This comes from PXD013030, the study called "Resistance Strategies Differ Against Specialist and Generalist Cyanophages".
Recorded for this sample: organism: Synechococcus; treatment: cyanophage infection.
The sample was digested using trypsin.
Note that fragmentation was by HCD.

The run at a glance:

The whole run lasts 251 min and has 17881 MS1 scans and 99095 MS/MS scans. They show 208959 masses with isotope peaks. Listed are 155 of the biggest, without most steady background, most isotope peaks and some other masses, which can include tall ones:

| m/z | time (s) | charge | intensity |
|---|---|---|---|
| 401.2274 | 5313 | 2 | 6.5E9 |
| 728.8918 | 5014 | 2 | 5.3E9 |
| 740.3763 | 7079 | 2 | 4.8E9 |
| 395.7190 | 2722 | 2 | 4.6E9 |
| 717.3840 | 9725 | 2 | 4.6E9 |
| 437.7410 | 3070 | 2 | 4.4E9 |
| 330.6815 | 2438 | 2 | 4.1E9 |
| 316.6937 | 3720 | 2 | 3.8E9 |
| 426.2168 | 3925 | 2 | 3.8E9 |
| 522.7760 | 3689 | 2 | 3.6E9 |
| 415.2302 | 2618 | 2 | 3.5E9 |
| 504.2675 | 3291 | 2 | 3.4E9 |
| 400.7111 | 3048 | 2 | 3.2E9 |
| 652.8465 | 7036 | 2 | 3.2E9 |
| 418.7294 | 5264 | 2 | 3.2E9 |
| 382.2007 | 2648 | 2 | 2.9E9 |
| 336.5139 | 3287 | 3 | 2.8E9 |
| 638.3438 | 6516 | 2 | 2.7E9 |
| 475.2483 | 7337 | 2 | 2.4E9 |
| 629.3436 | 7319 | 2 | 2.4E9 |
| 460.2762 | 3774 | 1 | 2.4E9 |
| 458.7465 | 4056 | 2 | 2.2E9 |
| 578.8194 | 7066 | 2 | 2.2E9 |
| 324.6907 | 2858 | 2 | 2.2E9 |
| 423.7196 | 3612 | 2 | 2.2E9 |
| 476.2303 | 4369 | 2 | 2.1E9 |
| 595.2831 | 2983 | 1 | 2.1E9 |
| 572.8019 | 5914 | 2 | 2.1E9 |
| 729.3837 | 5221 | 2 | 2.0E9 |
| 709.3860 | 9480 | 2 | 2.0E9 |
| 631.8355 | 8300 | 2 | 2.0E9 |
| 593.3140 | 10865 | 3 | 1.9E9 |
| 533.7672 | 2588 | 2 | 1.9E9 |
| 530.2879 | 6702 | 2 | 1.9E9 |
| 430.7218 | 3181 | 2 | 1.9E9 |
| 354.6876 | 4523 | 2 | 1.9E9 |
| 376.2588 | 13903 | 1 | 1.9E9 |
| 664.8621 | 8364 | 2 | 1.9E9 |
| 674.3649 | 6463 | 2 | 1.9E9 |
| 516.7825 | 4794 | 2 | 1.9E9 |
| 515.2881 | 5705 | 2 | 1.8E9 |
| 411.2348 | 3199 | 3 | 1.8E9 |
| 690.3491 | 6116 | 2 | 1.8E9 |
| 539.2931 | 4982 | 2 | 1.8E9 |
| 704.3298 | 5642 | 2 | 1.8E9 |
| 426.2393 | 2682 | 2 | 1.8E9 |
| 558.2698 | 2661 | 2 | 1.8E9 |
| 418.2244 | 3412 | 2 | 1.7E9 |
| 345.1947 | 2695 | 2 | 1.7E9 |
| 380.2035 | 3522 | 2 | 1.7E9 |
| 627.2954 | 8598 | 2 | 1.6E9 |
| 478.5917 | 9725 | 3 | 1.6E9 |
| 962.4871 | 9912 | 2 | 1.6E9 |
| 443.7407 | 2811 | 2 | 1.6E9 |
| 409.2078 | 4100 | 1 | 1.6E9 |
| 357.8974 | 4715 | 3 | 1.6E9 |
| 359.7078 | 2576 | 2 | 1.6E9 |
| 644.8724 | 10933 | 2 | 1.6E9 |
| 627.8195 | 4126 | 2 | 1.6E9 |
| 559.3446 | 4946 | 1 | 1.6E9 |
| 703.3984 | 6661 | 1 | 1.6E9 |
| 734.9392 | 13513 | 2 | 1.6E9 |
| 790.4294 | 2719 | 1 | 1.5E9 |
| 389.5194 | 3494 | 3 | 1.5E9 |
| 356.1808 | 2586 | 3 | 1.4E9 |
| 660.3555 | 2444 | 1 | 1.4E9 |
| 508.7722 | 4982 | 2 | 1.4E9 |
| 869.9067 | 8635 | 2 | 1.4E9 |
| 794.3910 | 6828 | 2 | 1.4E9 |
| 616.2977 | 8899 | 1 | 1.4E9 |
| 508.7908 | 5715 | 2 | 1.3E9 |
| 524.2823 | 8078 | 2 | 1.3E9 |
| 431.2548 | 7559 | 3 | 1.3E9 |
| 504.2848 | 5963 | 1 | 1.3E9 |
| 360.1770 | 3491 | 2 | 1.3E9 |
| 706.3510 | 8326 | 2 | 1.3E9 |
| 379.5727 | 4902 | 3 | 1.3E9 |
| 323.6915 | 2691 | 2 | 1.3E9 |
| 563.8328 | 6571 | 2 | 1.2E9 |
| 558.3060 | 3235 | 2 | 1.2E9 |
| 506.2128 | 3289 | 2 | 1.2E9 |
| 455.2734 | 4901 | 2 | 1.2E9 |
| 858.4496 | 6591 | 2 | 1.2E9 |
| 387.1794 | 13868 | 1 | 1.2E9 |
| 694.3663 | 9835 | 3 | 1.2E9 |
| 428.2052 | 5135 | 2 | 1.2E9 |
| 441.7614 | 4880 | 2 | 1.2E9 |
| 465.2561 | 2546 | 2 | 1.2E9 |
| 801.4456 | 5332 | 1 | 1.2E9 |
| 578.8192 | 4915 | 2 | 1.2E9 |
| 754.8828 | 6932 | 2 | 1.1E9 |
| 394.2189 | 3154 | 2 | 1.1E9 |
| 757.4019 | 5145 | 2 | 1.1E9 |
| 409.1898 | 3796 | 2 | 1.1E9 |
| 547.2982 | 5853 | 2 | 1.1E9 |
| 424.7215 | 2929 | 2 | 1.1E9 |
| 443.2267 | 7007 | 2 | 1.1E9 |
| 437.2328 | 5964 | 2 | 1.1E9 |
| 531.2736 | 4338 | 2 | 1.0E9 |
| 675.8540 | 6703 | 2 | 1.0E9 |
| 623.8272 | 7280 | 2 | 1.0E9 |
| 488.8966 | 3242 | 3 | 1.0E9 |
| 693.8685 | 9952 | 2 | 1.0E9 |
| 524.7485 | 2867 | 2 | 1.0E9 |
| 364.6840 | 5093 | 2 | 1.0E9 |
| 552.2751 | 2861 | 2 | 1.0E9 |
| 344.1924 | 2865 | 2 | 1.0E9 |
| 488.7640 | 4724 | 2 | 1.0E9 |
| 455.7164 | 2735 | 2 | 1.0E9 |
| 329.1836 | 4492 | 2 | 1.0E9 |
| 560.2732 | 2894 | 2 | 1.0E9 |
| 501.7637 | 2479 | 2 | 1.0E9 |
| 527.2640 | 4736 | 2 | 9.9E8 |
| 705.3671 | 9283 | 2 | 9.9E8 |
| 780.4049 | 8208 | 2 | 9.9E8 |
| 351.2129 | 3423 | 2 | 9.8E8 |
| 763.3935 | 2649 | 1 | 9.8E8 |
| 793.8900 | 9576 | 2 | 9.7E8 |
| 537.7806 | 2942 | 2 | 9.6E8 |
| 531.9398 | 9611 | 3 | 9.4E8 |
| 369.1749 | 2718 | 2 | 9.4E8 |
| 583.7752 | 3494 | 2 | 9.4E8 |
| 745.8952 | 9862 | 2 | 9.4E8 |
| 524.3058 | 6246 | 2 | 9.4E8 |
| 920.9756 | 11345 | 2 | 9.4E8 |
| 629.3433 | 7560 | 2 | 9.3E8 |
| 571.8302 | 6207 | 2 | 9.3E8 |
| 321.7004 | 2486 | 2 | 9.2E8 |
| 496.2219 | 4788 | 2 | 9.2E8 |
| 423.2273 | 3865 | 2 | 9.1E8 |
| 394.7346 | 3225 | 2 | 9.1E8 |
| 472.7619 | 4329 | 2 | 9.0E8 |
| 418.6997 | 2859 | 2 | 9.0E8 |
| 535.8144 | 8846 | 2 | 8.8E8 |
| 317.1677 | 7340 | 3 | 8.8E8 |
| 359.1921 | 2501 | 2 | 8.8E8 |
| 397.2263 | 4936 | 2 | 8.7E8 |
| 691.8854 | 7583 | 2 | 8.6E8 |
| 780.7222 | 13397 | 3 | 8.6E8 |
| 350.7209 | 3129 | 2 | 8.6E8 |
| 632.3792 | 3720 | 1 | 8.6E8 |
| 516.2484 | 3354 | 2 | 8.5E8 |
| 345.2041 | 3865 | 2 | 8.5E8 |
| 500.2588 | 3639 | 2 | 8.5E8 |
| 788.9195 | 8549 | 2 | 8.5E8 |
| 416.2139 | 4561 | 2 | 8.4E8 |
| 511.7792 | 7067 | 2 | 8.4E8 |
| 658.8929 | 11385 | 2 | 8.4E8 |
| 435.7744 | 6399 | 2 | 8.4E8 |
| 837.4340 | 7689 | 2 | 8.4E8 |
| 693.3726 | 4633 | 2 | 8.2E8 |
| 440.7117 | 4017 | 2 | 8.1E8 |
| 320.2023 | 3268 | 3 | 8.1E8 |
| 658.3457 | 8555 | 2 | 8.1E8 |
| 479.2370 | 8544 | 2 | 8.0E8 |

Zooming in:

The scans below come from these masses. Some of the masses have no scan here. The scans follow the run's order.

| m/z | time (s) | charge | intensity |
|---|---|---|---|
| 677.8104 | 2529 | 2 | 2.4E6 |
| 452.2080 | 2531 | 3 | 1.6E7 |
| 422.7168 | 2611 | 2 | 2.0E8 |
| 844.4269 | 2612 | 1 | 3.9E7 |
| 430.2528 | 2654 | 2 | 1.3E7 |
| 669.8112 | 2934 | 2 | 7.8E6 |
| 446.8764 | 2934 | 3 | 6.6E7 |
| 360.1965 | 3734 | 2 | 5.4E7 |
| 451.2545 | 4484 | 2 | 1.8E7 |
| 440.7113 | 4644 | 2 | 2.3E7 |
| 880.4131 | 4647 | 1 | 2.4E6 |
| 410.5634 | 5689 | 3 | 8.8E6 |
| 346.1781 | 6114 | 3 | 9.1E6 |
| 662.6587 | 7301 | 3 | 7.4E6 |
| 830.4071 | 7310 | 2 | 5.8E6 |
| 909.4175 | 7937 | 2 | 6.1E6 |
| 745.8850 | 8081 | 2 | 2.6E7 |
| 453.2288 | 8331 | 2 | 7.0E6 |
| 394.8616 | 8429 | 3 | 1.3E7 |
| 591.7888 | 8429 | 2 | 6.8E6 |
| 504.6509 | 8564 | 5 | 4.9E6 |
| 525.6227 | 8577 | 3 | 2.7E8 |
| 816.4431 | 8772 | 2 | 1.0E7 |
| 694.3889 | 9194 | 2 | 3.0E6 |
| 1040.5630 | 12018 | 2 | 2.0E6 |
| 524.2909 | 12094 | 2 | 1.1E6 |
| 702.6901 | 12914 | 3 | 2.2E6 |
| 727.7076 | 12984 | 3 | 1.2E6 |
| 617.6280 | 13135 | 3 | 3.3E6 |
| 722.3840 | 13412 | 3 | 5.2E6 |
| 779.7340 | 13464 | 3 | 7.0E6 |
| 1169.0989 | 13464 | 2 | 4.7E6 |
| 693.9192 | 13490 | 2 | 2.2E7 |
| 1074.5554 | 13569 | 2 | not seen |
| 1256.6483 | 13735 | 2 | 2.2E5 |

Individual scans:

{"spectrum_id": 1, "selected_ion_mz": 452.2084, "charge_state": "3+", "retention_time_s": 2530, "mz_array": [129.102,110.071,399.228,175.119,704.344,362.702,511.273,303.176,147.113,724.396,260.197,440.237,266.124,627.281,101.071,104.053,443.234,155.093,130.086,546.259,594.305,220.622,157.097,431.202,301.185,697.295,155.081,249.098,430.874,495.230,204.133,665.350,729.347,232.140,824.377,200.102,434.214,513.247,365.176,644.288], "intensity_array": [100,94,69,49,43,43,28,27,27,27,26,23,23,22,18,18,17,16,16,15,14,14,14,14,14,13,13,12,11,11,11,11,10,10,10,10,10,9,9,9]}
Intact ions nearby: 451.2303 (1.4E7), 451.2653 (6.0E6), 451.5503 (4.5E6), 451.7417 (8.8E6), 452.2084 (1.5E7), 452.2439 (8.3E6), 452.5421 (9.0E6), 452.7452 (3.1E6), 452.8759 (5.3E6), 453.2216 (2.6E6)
Peak identities: {"175.119": "y1", "232.140": "y2", "303.176": "y3", "440.237": "y4", "220.622": "y4 2+", "511.273": "y5", "729.347": "y7", "365.176": "y7 2+", "266.124": "b2", "495.230": "b5", "665.350": "y7-CH4SO", "249.098": "b2-NH3", "430.874": "precursor-CH4SO 3+", "101.071": "imm(Q)", "104.053": "imm(M)", "110.071": "imm(H)"}
Call: HQAGTMAM(ox)AHAGR (confidence 0.99)

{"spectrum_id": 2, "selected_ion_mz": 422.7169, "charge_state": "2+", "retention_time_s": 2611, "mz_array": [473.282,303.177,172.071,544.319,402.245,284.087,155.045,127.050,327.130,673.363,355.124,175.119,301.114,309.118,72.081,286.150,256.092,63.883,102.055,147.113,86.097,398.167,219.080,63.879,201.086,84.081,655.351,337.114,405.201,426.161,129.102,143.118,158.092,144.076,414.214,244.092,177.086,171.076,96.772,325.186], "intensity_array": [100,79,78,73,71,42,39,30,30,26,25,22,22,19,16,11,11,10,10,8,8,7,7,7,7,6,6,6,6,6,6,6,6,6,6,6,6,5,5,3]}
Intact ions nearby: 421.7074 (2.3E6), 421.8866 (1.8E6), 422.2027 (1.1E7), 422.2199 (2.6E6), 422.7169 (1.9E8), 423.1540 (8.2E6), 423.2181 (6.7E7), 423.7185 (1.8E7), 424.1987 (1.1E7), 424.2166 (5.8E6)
Peak identities: {"175.119": "y1", "303.177": "y3", "402.245": "y4", "473.282": "y5", "544.319": "y6", "673.363": "y7", "172.071": "b2", "301.114": "b3", "158.092": "y1-NH3", "286.150": "y3-NH3", "655.351": "y7-H2O", "155.045": "b2-NH3", "284.087": "b3-NH3", "355.124": "b4-NH3", "426.161": "b5-NH3", "144.076": "a2", "201.086": "int. EA", "244.092": "int. NE", "72.081": "imm(V)", "102.055": "imm(E)"}
Call: GNEAAVGAR (confidence 0.99)

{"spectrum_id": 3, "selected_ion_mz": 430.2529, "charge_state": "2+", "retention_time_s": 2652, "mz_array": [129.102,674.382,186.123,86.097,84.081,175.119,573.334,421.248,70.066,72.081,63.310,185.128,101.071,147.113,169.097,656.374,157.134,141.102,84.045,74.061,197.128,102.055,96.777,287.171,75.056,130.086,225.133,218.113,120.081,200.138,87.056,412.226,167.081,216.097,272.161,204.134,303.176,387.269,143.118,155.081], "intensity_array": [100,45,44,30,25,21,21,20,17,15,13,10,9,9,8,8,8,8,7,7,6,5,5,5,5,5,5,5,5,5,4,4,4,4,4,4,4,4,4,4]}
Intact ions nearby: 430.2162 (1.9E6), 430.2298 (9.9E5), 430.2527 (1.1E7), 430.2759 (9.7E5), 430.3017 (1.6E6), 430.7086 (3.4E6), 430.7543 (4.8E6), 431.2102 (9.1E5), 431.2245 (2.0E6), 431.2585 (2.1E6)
Peak identities: {"175.119": "y1", "387.269": "y3", "573.334": "y5", "674.382": "y6", "186.123": "b2", "287.171": "b3", "656.374": "y6-H2O", "169.097": "b2-NH3", "421.248": "precursor-H2O 2+", "72.081": "imm(V)", "74.061": "imm(T)", "84.045": "imm(E-H2O)", "84.081": "imm(K-NH3)", "86.097": "imm(L/I)", "102.055": "imm(E)"}
Call: GKTGEVLR (confidence 0.90)

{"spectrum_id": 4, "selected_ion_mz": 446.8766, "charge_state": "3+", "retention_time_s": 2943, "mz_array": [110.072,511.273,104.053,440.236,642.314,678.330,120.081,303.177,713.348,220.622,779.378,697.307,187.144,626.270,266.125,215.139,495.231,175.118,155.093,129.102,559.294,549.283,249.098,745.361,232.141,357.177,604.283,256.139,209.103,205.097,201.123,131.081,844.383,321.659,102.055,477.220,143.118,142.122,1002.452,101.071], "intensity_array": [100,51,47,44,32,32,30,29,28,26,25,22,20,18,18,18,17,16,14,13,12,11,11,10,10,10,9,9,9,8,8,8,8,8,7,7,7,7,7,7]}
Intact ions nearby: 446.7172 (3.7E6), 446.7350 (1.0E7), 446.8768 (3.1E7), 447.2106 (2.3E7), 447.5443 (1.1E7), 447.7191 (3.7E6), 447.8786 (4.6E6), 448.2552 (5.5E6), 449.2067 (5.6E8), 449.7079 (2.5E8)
Relative to scan 1, this peptide measures about 16.00 Da lighter. Recurring here: that scan's b2, b5, y1, y2, y3, y4, y4 2+ and y5. Shifted by that mass, divided by the ion's charge: that scan's y7 to 713.348, y7 2+ to 357.177.
Peak identities: {"175.118": "y1", "232.141": "y2", "303.177": "y3", "440.236": "y4", "220.622": "y4 2+", "511.273": "y5", "256.139": "y5 2+", "642.314": "y6", "321.659": "y6 2+", "713.348": "y7", "357.177": "y7 2+", "844.383": "y8", "1002.452": "y10", "266.125": "b2", "495.231": "b5", "626.270": "b6", "697.307": "b7", "249.098": "b2-NH3", "477.220": "b5-H2O", "209.103": "int. AH", "101.071": "imm(Q)", "104.053": "imm(M)", "110.072": "imm(H)"}
Call: HQAGTMAMAHAGR (confidence 0.99)

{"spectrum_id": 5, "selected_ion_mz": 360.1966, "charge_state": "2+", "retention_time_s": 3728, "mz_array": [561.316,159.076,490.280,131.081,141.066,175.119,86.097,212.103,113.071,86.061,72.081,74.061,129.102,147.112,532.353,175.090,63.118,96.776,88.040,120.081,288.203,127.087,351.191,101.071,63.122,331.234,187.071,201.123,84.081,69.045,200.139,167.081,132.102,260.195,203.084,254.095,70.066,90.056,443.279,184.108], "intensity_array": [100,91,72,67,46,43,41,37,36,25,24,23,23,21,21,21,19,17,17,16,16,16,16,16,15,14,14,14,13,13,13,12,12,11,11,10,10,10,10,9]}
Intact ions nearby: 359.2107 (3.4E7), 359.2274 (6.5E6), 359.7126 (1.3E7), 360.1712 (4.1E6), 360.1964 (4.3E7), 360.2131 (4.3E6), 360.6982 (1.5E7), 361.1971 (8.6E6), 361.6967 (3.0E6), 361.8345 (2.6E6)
Peak identities: {"175.119": "y1", "288.203": "y2", "490.280": "y4", "561.316": "y5", "159.076": "b2", "141.066": "b2-H2O", "212.103": "b3-H2O", "131.081": "a2", "351.191": "precursor-H2O 2+", "175.090": "int. AM-CO", "203.084": "int. AM", "74.061": "imm(T)", "86.097": "imm(L/I)"}
Call: GTAMALR (confidence 0.90)

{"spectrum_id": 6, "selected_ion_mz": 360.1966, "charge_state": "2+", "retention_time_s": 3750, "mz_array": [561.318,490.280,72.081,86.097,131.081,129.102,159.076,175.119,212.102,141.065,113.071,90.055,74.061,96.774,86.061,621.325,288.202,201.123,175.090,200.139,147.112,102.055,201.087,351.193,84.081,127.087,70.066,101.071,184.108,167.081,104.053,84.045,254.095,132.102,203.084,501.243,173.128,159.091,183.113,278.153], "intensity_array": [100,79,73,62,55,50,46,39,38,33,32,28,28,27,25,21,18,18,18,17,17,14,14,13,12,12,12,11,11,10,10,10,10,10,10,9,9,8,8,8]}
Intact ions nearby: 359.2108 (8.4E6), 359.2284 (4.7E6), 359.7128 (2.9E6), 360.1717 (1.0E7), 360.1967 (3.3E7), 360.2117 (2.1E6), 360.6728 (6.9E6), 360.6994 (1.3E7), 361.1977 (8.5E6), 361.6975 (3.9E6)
The same precursor as scan 5 and at about the same time. The peaks in common include that scan's b2, y1, y2, y4 and y5.
Peak identities: {"175.119": "y1", "288.202": "y2", "490.280": "y4", "561.318": "y5", "159.076": "b2", "141.065": "b2-H2O", "212.102": "b3-H2O", "131.081": "a2", "351.193": "precursor-H2O 2+", "175.090": "int. AM-CO", "203.084": "int. AM", "74.061": "imm(T)", "86.097": "imm(L/I)", "104.053": "imm(M)"}
Call: GTAMALR (confidence 0.90)

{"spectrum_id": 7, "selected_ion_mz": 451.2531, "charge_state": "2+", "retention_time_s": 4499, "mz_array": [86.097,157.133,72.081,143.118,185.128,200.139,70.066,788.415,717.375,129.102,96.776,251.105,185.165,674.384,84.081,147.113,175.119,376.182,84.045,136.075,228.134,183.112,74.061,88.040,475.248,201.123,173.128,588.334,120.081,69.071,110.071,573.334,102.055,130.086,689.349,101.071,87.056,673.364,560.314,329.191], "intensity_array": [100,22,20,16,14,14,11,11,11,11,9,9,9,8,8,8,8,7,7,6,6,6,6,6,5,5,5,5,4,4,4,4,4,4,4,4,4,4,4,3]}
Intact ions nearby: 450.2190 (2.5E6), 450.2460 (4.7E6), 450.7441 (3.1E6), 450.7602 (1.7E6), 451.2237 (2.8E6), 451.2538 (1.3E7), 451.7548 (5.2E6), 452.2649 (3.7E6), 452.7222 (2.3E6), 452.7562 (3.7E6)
Peak identities: {"147.113": "y1", "376.182": "y3", "475.248": "y4", "588.334": "y5", "717.375": "y6", "788.415": "y7", "185.128": "b2", "129.102": "y1-H2O", "130.086": "y1-NH3", "157.133": "a2", "72.081": "imm(V)", "84.045": "imm(E-H2O)", "84.081": "imm(K-NH3)", "86.097": "imm(L/I)", "87.056": "imm(N)", "88.040": "imm(D)", "102.055": "imm(E)"}
Call: IAELVNDK (confidence 0.99)

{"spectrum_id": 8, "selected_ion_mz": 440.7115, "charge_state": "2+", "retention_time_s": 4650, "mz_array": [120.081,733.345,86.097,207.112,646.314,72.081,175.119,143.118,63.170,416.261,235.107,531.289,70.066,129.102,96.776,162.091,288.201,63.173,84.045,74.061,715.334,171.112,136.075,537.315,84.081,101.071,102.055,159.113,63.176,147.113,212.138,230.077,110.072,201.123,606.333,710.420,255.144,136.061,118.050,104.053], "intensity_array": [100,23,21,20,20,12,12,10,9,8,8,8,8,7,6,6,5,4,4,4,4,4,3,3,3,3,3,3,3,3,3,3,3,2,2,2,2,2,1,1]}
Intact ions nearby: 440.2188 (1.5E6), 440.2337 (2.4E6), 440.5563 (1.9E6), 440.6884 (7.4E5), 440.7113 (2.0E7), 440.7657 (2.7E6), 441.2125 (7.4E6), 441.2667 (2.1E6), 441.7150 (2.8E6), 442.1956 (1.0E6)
Peak identities: {"175.119": "y1", "288.201": "y2", "416.261": "y3", "531.289": "y4", "646.314": "y5", "733.345": "y6", "235.107": "b2", "715.334": "y6-H2O", "207.112": "a2", "84.045": "imm(Q-NH3)", "86.097": "imm(L/I)", "101.071": "imm(Q)", "120.081": "imm(F)"}
Call: FSDDQLR (confidence 0.99)

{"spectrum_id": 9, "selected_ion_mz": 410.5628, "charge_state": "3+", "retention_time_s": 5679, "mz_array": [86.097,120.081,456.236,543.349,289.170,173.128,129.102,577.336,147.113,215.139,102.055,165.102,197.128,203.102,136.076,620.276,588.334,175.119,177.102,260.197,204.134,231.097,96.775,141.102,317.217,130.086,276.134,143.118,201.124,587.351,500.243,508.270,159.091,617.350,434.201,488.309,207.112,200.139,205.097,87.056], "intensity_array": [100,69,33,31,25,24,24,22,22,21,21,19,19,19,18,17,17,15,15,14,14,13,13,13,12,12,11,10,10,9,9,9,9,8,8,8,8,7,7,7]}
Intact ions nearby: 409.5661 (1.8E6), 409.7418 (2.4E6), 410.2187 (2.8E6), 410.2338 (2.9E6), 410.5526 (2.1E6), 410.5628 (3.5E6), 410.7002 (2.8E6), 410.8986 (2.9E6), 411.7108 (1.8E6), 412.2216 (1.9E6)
Peak identities: {"147.113": "y1", "260.197": "y2", "488.309": "y4", "617.350": "y5", "200.139": "b2", "500.243": "b4", "129.102": "y1-H2O", "130.086": "y1-NH3", "86.097": "imm(L/I)", "102.055": "imm(E)"}
Call: KAD(cam)QLEVELK (confidence 0.50); else (cam)-KADQLEVELK (confidence 0.15); else K(cam)ADQLEVELK (confidence 0.05)

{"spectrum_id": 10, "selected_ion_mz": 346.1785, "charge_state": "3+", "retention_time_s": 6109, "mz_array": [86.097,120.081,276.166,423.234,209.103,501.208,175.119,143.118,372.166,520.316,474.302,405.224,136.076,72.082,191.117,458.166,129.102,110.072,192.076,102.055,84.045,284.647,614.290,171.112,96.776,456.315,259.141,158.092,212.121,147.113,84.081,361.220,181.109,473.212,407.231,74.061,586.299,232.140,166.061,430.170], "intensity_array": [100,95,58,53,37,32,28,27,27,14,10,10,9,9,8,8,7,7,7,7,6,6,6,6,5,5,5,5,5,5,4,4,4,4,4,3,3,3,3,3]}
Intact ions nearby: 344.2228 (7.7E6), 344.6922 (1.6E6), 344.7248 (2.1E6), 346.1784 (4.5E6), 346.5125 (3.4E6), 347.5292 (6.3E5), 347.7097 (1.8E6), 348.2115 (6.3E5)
Peak identities: {"175.119": "y1", "276.166": "y2", "423.234": "y3", "212.121": "y3 2+", "209.103": "b2", "372.166": "b3", "501.208": "b4", "614.290": "b5", "158.092": "y1-NH3", "259.141": "y2-NH3", "405.224": "y3-H2O", "181.109": "a2", "473.212": "a4", "586.299": "a5", "430.170": "int. HYE", "74.061": "imm(T)", "84.045": "imm(E-H2O)", "86.097": "imm(L/I)", "102.055": "imm(E)", "110.072": "imm(H)", "120.081": "imm(F)", "136.076": "imm(Y)"}
Call: AHYELFTR (confidence 0.99)

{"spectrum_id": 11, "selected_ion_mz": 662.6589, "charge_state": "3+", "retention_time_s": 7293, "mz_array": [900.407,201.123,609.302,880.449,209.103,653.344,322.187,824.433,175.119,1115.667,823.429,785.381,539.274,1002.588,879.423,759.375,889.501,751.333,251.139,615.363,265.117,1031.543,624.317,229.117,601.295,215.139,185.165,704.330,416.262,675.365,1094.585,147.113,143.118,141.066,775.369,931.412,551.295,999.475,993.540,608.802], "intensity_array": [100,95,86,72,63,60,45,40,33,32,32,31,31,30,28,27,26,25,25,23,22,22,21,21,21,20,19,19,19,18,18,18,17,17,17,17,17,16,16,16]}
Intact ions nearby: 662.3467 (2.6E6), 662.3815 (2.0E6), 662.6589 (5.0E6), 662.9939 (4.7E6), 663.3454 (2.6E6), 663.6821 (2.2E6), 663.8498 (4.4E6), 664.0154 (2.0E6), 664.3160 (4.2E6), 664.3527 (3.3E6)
Peak identities: {"147.113": "y1", "785.381": "y7", "900.407": "y8", "999.475": "y9", "751.333": "y14 2+", "879.423": "y16 2+", "624.317": "y17 3+", "229.117": "b2", "601.295": "b11 2+", "209.103": "y4-NH3 2+", "201.123": "a2"}
Call: DLKKPGTC(cam)SVN(deam)GFFGTEK (confidence 0.90)

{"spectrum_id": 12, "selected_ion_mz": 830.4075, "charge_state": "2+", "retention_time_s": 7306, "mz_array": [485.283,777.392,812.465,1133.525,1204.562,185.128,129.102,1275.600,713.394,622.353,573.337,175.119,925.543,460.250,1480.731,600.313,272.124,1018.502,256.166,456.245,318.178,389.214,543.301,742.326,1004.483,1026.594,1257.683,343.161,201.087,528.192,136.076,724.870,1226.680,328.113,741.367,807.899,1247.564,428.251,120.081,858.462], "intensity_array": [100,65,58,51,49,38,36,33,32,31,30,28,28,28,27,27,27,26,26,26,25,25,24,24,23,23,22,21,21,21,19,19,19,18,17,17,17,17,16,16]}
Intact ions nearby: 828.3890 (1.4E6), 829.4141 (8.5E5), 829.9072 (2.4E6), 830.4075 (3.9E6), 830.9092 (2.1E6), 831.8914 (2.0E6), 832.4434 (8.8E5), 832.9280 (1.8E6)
Peak identities: {"318.178": "y4", "389.214": "y5", "460.250": "y6", "573.337": "y7", "858.462": "y10", "1018.502": "y11", "1133.525": "y12", "1204.562": "y13", "1275.600": "y14", "185.128": "b2", "256.166": "b3", "456.245": "b5", "129.102": "y1-H2O", "428.251": "a5", "272.124": "int. AAE", "343.161": "int. AAEA"}
Call: LAAEAADC(cam)DAVLAAGGGK (confidence 0.99)

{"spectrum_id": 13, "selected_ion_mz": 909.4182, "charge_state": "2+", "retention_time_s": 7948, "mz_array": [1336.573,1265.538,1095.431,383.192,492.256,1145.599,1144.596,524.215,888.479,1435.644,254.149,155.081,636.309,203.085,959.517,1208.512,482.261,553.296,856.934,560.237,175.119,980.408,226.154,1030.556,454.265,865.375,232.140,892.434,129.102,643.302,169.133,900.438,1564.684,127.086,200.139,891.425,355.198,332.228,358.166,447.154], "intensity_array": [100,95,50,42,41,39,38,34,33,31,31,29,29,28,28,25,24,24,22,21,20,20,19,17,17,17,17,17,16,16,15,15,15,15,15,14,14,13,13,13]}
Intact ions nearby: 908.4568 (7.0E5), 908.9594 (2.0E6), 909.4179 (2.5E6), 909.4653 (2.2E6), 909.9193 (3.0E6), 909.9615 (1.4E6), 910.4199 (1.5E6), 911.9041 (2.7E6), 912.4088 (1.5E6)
Peak identities: {"175.119": "y1", "232.140": "y2", "492.256": "y4", "636.309": "y6", "865.375": "y8", "980.408": "y9", "1095.431": "y10", "1208.512": "y11", "1265.538": "y12", "1336.573": "y13", "1435.644": "y14", "1564.684": "y15", "155.081": "b2", "254.149": "b3", "383.192": "b4", "482.261": "b5", "553.296": "b6", "127.086": "a2", "226.154": "a3", "355.198": "a4", "454.265": "a5"}
Call: GPVEVAGLDDNDGSPYGR (confidence 0.99)
Looks chimeric with: MAIDEINAAGGVEVDGKK, charge 2, m/z 908.96; its peaks: b2 203.085, y3 332.228, b5 560.237, y9 888.479, y10 959.517, y11 1030.556, y12 1144.596

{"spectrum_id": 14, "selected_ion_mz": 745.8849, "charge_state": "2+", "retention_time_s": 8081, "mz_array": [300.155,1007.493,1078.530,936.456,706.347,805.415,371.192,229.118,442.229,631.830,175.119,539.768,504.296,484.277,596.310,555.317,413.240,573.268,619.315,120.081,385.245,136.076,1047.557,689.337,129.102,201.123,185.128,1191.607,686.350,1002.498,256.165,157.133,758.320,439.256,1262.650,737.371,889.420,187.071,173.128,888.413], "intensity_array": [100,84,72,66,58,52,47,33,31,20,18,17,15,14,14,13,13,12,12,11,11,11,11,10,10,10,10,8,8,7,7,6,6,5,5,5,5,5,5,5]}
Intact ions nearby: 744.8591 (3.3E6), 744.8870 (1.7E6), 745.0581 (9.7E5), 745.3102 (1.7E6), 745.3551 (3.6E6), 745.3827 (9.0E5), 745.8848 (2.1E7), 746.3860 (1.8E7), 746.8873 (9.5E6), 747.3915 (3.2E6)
Peak identities: {"175.119": "y1", "619.315": "y5", "706.347": "y6", "805.415": "y7", "936.456": "y8", "1007.493": "y9", "1078.530": "y10", "539.768": "y10 2+", "1191.607": "y11", "596.310": "y11 2+", "1262.650": "y12", "631.830": "y12 2+", "689.337": "y13 2+", "229.118": "b2", "300.155": "b3", "413.240": "b4", "484.277": "b5", "555.317": "b6", "686.350": "b7", "201.123": "a2", "385.245": "a4", "737.371": "precursor-NH3 2+", "157.133": "int. AL-CO", "185.128": "int. AL", "187.071": "int. DA", "256.165": "int. ALA", "371.192": "int. DALA"}
Call: IDALAAMVSDSNKR (confidence 0.99)

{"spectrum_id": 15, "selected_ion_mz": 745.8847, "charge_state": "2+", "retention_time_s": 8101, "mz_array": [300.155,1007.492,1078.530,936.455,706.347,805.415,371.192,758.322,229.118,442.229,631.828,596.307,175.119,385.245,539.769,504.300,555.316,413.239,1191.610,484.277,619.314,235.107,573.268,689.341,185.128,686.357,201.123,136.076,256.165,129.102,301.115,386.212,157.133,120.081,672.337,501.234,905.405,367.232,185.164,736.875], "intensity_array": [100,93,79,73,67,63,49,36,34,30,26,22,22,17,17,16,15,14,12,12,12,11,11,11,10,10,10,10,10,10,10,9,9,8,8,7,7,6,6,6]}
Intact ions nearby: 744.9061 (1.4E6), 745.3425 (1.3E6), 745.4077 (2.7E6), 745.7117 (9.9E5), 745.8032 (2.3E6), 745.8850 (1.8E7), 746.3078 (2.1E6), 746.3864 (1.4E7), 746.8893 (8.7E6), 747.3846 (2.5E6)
The same precursor as scan 14 and at about the same time. Recurring here: that scan's y8, y9, y10, y10 2+, y11, y11 2+, y12 2+ and y13 2+.
Peak identities: {"175.119": "y1", "619.314": "y5", "706.347": "y6", "805.415": "y7", "936.455": "y8", "1007.492": "y9", "1078.530": "y10", "539.769": "y10 2+", "1191.610": "y11", "596.307": "y11 2+", "631.828": "y12 2+", "689.341": "y13 2+", "229.118": "b2", "300.155": "b3", "413.239": "b4", "484.277": "b5", "555.316": "b6", "686.357": "b7", "201.123": "a2", "385.245": "a4", "736.875": "precursor-H2O 2+", "157.133": "int. AL-CO", "185.128": "int. AL", "256.165": "int. ALA", "371.192": "int. DALA"}
Call: IDALAAMVSDSNKR (confidence 0.99)

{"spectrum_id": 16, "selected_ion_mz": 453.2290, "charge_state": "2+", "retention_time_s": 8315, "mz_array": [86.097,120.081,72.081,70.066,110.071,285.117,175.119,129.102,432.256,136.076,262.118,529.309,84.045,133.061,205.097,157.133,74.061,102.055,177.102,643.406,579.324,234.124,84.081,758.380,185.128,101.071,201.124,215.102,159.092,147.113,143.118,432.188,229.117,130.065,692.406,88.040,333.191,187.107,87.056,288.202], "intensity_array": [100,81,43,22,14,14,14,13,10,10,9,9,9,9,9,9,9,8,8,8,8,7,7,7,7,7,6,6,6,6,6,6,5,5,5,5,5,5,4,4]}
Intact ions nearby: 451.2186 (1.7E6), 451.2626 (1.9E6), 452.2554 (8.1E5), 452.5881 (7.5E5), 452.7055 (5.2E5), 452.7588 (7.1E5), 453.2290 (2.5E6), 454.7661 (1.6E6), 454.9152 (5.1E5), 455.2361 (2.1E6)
Peak identities: {"285.117": "y2", "432.188": "y3", "758.380": "y7", "205.097": "b2", "262.118": "b3", "177.102": "a2", "234.124": "a3", "72.081": "imm(V)", "84.045": "imm(E-H2O)", "86.097": "imm(L/I)", "102.055": "imm(E)", "110.071": "imm(H)", "120.081": "imm(F)"}
Call: FGGVIFHE (confidence 0.60)

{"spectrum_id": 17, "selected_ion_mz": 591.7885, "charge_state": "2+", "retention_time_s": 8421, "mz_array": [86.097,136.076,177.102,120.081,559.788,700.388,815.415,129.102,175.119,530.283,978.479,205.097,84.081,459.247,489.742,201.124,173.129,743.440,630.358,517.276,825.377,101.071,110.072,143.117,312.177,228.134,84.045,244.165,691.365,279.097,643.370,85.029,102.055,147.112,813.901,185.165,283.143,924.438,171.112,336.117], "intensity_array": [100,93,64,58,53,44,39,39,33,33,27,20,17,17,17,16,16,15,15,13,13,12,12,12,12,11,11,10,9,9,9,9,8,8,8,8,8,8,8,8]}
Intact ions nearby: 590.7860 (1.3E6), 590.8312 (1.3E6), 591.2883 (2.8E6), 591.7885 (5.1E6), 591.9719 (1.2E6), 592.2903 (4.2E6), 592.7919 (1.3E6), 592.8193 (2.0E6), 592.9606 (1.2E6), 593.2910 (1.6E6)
Peak identities: {"175.119": "y1", "312.177": "y2", "459.247": "y3", "530.283": "y4", "643.370": "y5", "700.388": "y6", "815.415": "y7", "978.479": "y8", "489.742": "y8 2+", "205.097": "b2", "177.102": "a2", "143.117": "int. GL-CO", "171.112": "int. GL", "279.097": "int. YD", "336.117": "int. YDG", "86.097": "imm(L/I)", "110.072": "imm(H)", "120.081": "imm(F)", "136.076": "imm(Y)"}
Call: GFYDGLAFHR (confidence 0.99)

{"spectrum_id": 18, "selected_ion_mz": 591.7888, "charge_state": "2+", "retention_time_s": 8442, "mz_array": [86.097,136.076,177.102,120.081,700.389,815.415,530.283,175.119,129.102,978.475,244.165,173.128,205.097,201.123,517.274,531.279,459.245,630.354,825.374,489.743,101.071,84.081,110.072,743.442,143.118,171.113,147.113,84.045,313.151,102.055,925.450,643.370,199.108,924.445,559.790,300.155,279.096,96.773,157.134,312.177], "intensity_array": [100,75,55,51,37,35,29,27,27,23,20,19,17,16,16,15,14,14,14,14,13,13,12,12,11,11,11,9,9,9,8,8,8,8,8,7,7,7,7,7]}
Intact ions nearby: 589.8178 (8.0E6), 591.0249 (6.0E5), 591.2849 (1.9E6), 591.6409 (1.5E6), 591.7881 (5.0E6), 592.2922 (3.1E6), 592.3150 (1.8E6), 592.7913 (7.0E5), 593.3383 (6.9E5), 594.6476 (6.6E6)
The same precursor as scan 17 and at about the same time. The peaks in common include that scan's y2, y3, y4, y5, y6, y7, y8 and y8 2+.
Peak identities: {"175.119": "y1", "312.177": "y2", "459.245": "y3", "530.283": "y4", "643.370": "y5", "700.389": "y6", "815.415": "y7", "978.475": "y8", "489.743": "y8 2+", "205.097": "b2", "177.102": "a2", "143.118": "int. GL-CO", "171.113": "int. GL", "279.096": "int. YD", "86.097": "imm(L/I)", "110.072": "imm(H)", "120.081": "imm(F)", "136.076": "imm(Y)"}
Call: GFYDGLAFHR (confidence 0.99)

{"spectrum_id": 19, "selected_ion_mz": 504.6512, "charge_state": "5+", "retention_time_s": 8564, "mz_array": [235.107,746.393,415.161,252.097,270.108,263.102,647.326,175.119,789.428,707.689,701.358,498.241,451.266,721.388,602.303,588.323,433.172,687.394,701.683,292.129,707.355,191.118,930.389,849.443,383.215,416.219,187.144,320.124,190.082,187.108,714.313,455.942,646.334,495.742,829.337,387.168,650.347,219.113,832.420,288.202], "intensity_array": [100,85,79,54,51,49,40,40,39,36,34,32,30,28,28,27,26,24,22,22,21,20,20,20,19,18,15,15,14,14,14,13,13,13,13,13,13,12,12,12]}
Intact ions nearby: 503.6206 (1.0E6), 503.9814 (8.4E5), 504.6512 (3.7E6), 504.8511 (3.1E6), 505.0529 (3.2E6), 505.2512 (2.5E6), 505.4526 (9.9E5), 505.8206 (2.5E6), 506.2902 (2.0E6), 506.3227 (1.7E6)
Peak identities: {"175.119": "y1", "383.215": "y3", "498.241": "y4", "714.313": "y6", "829.337": "y7", "930.389": "y8", "707.355": "y18 3+", "187.108": "a2", "707.689": "y18 3+ iso1"}
Call: VDGQPLRIPFDHTLTDSEDAHR (confidence 0.90)

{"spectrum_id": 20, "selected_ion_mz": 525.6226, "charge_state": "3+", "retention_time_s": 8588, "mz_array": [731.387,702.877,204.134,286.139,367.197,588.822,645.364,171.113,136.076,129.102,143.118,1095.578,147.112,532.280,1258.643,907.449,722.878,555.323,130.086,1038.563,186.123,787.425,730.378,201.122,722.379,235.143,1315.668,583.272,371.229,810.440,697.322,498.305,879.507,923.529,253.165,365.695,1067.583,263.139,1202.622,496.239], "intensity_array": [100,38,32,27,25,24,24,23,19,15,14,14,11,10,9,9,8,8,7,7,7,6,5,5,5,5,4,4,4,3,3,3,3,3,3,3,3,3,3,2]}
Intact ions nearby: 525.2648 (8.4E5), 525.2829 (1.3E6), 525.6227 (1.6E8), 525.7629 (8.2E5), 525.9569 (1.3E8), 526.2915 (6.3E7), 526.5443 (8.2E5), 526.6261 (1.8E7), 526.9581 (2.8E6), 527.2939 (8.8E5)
Peak identities: {"147.112": "y1", "204.134": "y2", "367.197": "y3", "496.239": "y4", "583.272": "y5", "907.449": "y8", "532.280": "y9 2+", "588.822": "y10 2+", "645.364": "y11 2+", "702.877": "y12 2+", "731.387": "y13 2+", "171.113": "b2", "286.139": "b3", "129.102": "y1-H2O", "130.086": "y1-NH3", "186.123": "y2-H2O", "722.379": "y13-H2O 2+", "722.878": "y13-NH3 2+", "143.118": "a2", "498.305": "int. DLLR", "136.076": "imm(Y)"}
Call: LGDLLRPLNSEYGK (confidence 0.50); else LGDILRPLNSEYGK (confidence 0.50)

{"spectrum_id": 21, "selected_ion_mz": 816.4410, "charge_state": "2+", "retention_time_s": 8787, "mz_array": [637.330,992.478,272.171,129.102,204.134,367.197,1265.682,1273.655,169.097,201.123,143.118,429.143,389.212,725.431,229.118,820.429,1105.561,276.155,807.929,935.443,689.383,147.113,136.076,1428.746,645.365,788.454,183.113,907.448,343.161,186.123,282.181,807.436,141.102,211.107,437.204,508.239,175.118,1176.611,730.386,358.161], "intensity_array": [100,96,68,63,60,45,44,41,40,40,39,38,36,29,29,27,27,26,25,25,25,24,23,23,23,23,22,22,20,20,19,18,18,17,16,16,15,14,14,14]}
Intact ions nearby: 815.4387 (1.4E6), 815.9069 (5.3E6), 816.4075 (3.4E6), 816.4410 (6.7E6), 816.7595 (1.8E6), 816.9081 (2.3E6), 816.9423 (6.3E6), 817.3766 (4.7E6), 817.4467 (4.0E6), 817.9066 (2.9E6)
Peak identities: {"147.113": "y1", "204.134": "y2", "367.197": "y3", "907.448": "y8", "645.365": "y11 2+", "343.161": "b3", "725.431": "b6", "1265.682": "b11", "1428.746": "b12", "129.102": "y1-H2O", "186.123": "y2-H2O", "143.118": "a1", "807.436": "precursor-H2O 2+", "807.929": "precursor-NH3 2+", "136.076": "imm(Y)"}
Call: (cam)-LGDLLRPLNSEYGK (confidence 0.15); else (cam)-LGDILRPLNSEYGK (confidence 0.15)

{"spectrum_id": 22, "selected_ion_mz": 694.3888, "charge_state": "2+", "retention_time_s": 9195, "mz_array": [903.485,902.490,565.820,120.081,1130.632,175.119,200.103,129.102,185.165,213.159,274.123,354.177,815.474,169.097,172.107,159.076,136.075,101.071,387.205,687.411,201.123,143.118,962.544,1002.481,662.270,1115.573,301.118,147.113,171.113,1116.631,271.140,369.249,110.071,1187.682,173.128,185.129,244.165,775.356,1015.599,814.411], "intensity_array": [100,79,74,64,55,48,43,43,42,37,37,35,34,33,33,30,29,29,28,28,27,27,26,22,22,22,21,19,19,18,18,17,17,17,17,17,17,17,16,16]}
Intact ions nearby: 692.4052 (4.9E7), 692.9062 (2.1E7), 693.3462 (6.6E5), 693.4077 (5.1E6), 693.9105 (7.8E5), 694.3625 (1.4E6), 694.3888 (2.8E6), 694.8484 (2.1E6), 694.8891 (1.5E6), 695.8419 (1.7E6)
Peak identities: {"175.119": "y1", "687.411": "y7", "815.474": "y8", "962.544": "y9", "1130.632": "y11", "565.820": "y11 2+", "159.076": "b2", "200.103": "int. AAG", "271.140": "int. QAA", "101.071": "imm(Q)", "120.081": "imm(F)"}
Call: SAVPAFQAAGVTLR (confidence 0.90)

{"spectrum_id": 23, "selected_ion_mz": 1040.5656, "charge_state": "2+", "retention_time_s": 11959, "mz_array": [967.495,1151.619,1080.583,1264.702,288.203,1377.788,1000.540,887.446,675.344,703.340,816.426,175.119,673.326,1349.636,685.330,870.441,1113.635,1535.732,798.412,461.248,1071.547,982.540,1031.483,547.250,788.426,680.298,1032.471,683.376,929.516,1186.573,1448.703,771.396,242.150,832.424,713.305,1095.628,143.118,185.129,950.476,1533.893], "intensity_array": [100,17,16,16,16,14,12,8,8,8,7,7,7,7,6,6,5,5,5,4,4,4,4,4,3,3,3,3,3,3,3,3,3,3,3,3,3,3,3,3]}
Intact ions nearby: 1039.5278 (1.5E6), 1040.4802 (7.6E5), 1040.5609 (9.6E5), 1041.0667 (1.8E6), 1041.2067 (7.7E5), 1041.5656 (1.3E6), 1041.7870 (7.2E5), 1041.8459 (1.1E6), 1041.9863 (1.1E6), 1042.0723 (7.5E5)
Peak identities: {"175.119": "y1", "288.203": "y2", "870.441": "y8", "967.495": "y9", "1080.583": "y10", "1151.619": "y11", "1264.702": "y12", "1377.788": "y13", "1533.893": "y15", "547.250": "b6", "703.340": "b8", "816.426": "b9", "929.516": "b10", "1000.540": "b11", "1113.635": "b12", "950.476": "y9-NH3", "685.330": "b8-H2O", "798.412": "b9-H2O", "982.540": "b11-H2O", "1095.628": "b12-H2O", "675.344": "a8", "788.426": "a9", "185.129": "int. LA"}
Call: FGIGGDGVILALPPQGQGDLR (confidence 0.90)

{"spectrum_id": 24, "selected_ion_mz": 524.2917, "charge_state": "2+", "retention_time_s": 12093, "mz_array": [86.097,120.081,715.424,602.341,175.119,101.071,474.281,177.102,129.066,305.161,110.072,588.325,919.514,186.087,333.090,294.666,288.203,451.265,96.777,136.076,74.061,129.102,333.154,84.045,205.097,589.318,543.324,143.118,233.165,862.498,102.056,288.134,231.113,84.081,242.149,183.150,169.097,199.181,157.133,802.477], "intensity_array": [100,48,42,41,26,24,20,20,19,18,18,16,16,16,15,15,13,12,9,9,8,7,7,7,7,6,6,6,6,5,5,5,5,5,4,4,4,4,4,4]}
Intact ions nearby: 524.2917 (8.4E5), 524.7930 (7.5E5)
Peak identities: {"175.119": "y1", "288.203": "y2", "474.281": "y3", "602.341": "y4", "715.424": "y5", "862.498": "y6", "919.514": "y7", "129.066": "b2", "186.087": "b3", "333.154": "b4", "101.071": "a2", "305.161": "a4", "177.102": "int. GF-CO", "205.097": "int. GF", "242.149": "int. LQ", "84.045": "imm(Q-NH3)", "86.097": "imm(L/I)", "120.081": "imm(F)"}
Call: GAGFLQWLR (confidence 0.99)

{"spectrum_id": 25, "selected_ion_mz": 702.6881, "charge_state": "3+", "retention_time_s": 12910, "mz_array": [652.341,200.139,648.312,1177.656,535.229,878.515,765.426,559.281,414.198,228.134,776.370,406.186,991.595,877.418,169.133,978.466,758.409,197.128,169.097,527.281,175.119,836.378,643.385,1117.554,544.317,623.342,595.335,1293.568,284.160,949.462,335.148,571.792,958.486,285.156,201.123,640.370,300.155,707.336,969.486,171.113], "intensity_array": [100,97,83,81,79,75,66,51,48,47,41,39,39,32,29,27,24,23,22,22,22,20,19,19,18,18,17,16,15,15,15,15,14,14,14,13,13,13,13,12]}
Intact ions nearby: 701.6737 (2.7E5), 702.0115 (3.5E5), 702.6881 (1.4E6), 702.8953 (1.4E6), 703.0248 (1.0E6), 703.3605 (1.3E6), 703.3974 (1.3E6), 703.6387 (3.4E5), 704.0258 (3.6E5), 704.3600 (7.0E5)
Peak identities: {"175.119": "y1", "335.148": "y2", "406.186": "y3", "535.229": "y4", "648.312": "y5", "776.370": "y6", "877.418": "y7", "978.466": "y8", "1293.568": "y11", "171.113": "b2", "284.160": "int. PVS", "643.385": "int. PVSLFV"}
Call: GIPVSLFVDAETTQLEAC(cam)R (confidence 0.99)

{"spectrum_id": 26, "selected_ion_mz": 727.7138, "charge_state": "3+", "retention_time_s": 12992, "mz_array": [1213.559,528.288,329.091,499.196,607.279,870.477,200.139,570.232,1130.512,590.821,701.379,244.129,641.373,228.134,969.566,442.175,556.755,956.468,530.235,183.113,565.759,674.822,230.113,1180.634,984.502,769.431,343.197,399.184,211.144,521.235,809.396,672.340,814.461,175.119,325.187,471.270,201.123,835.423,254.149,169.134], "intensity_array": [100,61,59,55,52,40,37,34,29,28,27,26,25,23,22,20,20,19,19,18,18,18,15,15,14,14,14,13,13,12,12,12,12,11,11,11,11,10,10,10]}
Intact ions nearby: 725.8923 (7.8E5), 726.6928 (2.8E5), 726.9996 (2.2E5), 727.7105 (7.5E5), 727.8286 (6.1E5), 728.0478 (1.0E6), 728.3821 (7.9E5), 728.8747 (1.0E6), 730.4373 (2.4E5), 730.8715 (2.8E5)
Peak identities: no ion series assigned
Call: no reliable match

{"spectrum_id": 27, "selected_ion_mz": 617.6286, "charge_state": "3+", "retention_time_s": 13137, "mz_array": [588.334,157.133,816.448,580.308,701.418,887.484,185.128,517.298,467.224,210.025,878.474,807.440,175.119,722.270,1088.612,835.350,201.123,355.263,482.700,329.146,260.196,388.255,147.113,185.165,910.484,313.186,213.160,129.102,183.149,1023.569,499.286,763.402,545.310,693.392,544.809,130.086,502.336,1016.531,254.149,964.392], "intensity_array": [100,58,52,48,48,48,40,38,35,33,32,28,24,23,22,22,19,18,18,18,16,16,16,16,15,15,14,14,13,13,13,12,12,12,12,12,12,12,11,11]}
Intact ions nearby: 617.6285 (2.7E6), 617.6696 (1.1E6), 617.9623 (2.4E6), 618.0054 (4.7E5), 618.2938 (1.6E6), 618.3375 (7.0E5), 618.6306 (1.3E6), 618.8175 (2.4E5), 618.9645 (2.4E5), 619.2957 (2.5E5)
Peak identities: no ion series assigned
Call: none found

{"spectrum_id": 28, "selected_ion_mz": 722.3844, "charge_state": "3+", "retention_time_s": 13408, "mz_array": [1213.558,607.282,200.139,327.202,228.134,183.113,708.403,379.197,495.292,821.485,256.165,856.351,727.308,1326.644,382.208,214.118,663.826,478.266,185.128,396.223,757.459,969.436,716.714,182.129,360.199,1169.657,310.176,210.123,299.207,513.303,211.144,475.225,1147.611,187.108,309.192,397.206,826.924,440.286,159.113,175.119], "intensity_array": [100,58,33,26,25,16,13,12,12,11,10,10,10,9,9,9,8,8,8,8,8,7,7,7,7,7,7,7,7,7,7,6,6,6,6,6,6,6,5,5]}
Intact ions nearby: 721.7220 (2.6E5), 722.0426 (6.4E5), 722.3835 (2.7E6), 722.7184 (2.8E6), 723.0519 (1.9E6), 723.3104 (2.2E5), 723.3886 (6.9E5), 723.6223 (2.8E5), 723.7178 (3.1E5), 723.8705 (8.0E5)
Peak identities: {"175.119": "y1", "360.199": "y3", "475.225": "y4", "727.308": "y6", "856.351": "y7", "969.436": "y8", "1213.558": "y10", "607.282": "y10 2+", "1326.644": "y11", "663.826": "y11 2+", "826.924": "y15 2+", "228.134": "b2", "327.202": "b3", "513.303": "b5", "210.123": "b2-H2O", "309.192": "b3-H2O", "310.176": "b3-NH3", "396.223": "b4-H2O", "397.206": "b4-NH3", "495.292": "b5-H2O", "708.403": "b8-H2O", "821.485": "b9-H2O", "200.139": "a2", "299.207": "a3", "159.113": "int. VS-CO", "185.128": "int. AL", "187.108": "int. VS", "211.144": "int. IP", "214.118": "int. AAA", "256.165": "int. AAL"}
Call: QVVSVAAALIPFLEHDDANR (confidence 0.99)

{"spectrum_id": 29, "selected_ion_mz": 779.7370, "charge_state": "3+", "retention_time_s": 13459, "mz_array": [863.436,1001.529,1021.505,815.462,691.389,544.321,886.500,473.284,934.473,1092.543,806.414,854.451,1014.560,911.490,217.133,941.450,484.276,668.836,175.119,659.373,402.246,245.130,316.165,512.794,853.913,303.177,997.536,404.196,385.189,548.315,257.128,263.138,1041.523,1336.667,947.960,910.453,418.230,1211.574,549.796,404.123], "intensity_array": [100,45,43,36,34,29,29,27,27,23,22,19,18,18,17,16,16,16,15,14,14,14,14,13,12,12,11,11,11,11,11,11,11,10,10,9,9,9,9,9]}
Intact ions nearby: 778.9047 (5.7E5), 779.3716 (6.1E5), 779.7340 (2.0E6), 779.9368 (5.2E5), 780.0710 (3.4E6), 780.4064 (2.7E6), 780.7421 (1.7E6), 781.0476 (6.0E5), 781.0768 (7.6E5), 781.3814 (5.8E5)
Peak identities: {"175.119": "y1", "303.177": "y2", "402.246": "y3", "473.284": "y4", "544.321": "y5", "691.389": "y6", "806.414": "y7", "863.436": "y8", "934.473": "y9", "1021.505": "y10", "1092.543": "y11", "1336.667": "y13", "668.836": "y13 2+", "484.276": "b5", "1001.529": "b10", "217.133": "int. FP-CO", "245.130": "int. FP", "316.165": "int. PFA"}
Call: LGVDVIEAGFPFASAGDFAAVQR (confidence 0.99)

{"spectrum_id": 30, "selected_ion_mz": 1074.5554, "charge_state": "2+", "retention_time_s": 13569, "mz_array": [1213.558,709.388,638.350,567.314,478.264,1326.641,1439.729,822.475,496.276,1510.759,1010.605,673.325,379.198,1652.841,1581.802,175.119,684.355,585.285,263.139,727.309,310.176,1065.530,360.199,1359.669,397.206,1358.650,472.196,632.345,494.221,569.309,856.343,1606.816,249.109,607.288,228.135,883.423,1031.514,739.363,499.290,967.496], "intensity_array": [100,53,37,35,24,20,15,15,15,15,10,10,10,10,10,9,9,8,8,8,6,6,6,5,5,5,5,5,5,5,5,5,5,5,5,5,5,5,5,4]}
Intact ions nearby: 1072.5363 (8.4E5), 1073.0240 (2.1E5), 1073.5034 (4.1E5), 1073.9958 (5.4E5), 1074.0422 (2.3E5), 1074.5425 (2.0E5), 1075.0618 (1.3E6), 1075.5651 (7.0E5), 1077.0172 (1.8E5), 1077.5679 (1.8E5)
Compared with scan 28, the neutral mass is about 17.04 Da lighter. The peaks in common include scan 28's y1, y3, y6, y10, y10 2+ and y11. Moved by the same mass: scan 28's b3 to 310.176, b5 to 496.276.
Peak identities: {"175.119": "y1", "360.199": "y3", "727.309": "y6", "1213.558": "y10", "607.288": "y10 2+", "1326.641": "y11", "1439.729": "y12", "1510.759": "y13", "1581.802": "y14", "1652.841": "y15", "310.176": "b3", "397.206": "b4", "496.276": "b5", "567.314": "b6", "638.350": "b7", "709.388": "b8", "822.475": "b9", "379.198": "b4-H2O", "478.264": "b5-H2O"}
Call: (pyro)-QVVSVAAALIPFLEHDDANR (confidence 0.99)

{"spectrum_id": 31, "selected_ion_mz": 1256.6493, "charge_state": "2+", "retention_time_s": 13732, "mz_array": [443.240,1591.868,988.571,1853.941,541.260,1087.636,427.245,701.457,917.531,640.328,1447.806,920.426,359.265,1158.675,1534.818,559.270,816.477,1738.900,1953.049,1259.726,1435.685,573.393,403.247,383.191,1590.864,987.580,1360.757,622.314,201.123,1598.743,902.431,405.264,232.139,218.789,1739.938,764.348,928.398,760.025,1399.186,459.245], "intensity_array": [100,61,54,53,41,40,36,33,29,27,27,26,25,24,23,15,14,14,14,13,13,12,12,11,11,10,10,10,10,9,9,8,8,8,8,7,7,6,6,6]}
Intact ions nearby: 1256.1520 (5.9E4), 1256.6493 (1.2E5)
Peak identities: no ion series assigned
Call: no reliable match

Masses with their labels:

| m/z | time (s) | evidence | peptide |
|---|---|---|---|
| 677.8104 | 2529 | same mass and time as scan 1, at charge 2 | HQAGTMAM(ox)AHAGR |
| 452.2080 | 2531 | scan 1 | HQAGTMAM(ox)AHAGR |
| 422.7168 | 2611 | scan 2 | GNEAAVGAR |
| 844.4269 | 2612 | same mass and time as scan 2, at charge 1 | GNEAAVGAR |
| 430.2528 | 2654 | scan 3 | GKTGEVLR |
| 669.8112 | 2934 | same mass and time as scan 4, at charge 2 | HQAGTMAMAHAGR |
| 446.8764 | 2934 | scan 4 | HQAGTMAMAHAGR |
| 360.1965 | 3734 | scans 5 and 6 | GTAMALR |
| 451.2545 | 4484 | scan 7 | IAELVNDK |
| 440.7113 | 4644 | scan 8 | FSDDQLR |
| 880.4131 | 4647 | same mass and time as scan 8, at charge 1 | FSDDQLR |
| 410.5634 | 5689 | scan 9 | KAD(cam)QLEVELK (uncertain) |
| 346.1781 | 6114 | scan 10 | AHYELFTR |
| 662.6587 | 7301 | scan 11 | DLKKPGTC(cam)SVN(deam)GFFGTEK |
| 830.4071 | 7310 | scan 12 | LAAEAADC(cam)DAVLAAGGGK |
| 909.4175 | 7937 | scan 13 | GPVEVAGLDDNDGSPYGR |
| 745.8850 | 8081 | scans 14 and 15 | IDALAAMVSDSNKR |
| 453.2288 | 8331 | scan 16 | FGGVIFHE (uncertain) |
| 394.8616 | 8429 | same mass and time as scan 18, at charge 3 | GFYDGLAFHR |
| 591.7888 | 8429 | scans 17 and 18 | GFYDGLAFHR |
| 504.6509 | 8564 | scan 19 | VDGQPLRIPFDHTLTDSEDAHR |
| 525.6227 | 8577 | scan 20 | LGDLLRPLNSEYGK (I or L uncertain) |
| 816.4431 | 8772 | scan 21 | (cam)-LGDLLRPLNSEYGK (only a guess) |
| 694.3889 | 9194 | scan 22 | SAVPAFQAAGVTLR |
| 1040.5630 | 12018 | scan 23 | FGIGGDGVILALPPQGQGDLR |
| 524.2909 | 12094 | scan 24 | GAGFLQWLR |
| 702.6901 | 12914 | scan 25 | GIPVSLFVDAETTQLEAC(cam)R |
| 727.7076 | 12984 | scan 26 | no label |
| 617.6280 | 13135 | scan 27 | no label |
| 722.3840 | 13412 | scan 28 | QVVSVAAALIPFLEHDDANR |
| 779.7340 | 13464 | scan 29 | LGVDVIEAGFPFASAGDFAAVQR |
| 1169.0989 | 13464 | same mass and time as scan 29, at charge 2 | LGVDVIEAGFPFASAGDFAAVQR |
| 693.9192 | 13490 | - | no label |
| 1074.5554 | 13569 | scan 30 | (pyro)-QVVSVAAALIPFLEHDDANR |
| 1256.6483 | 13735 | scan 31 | no label |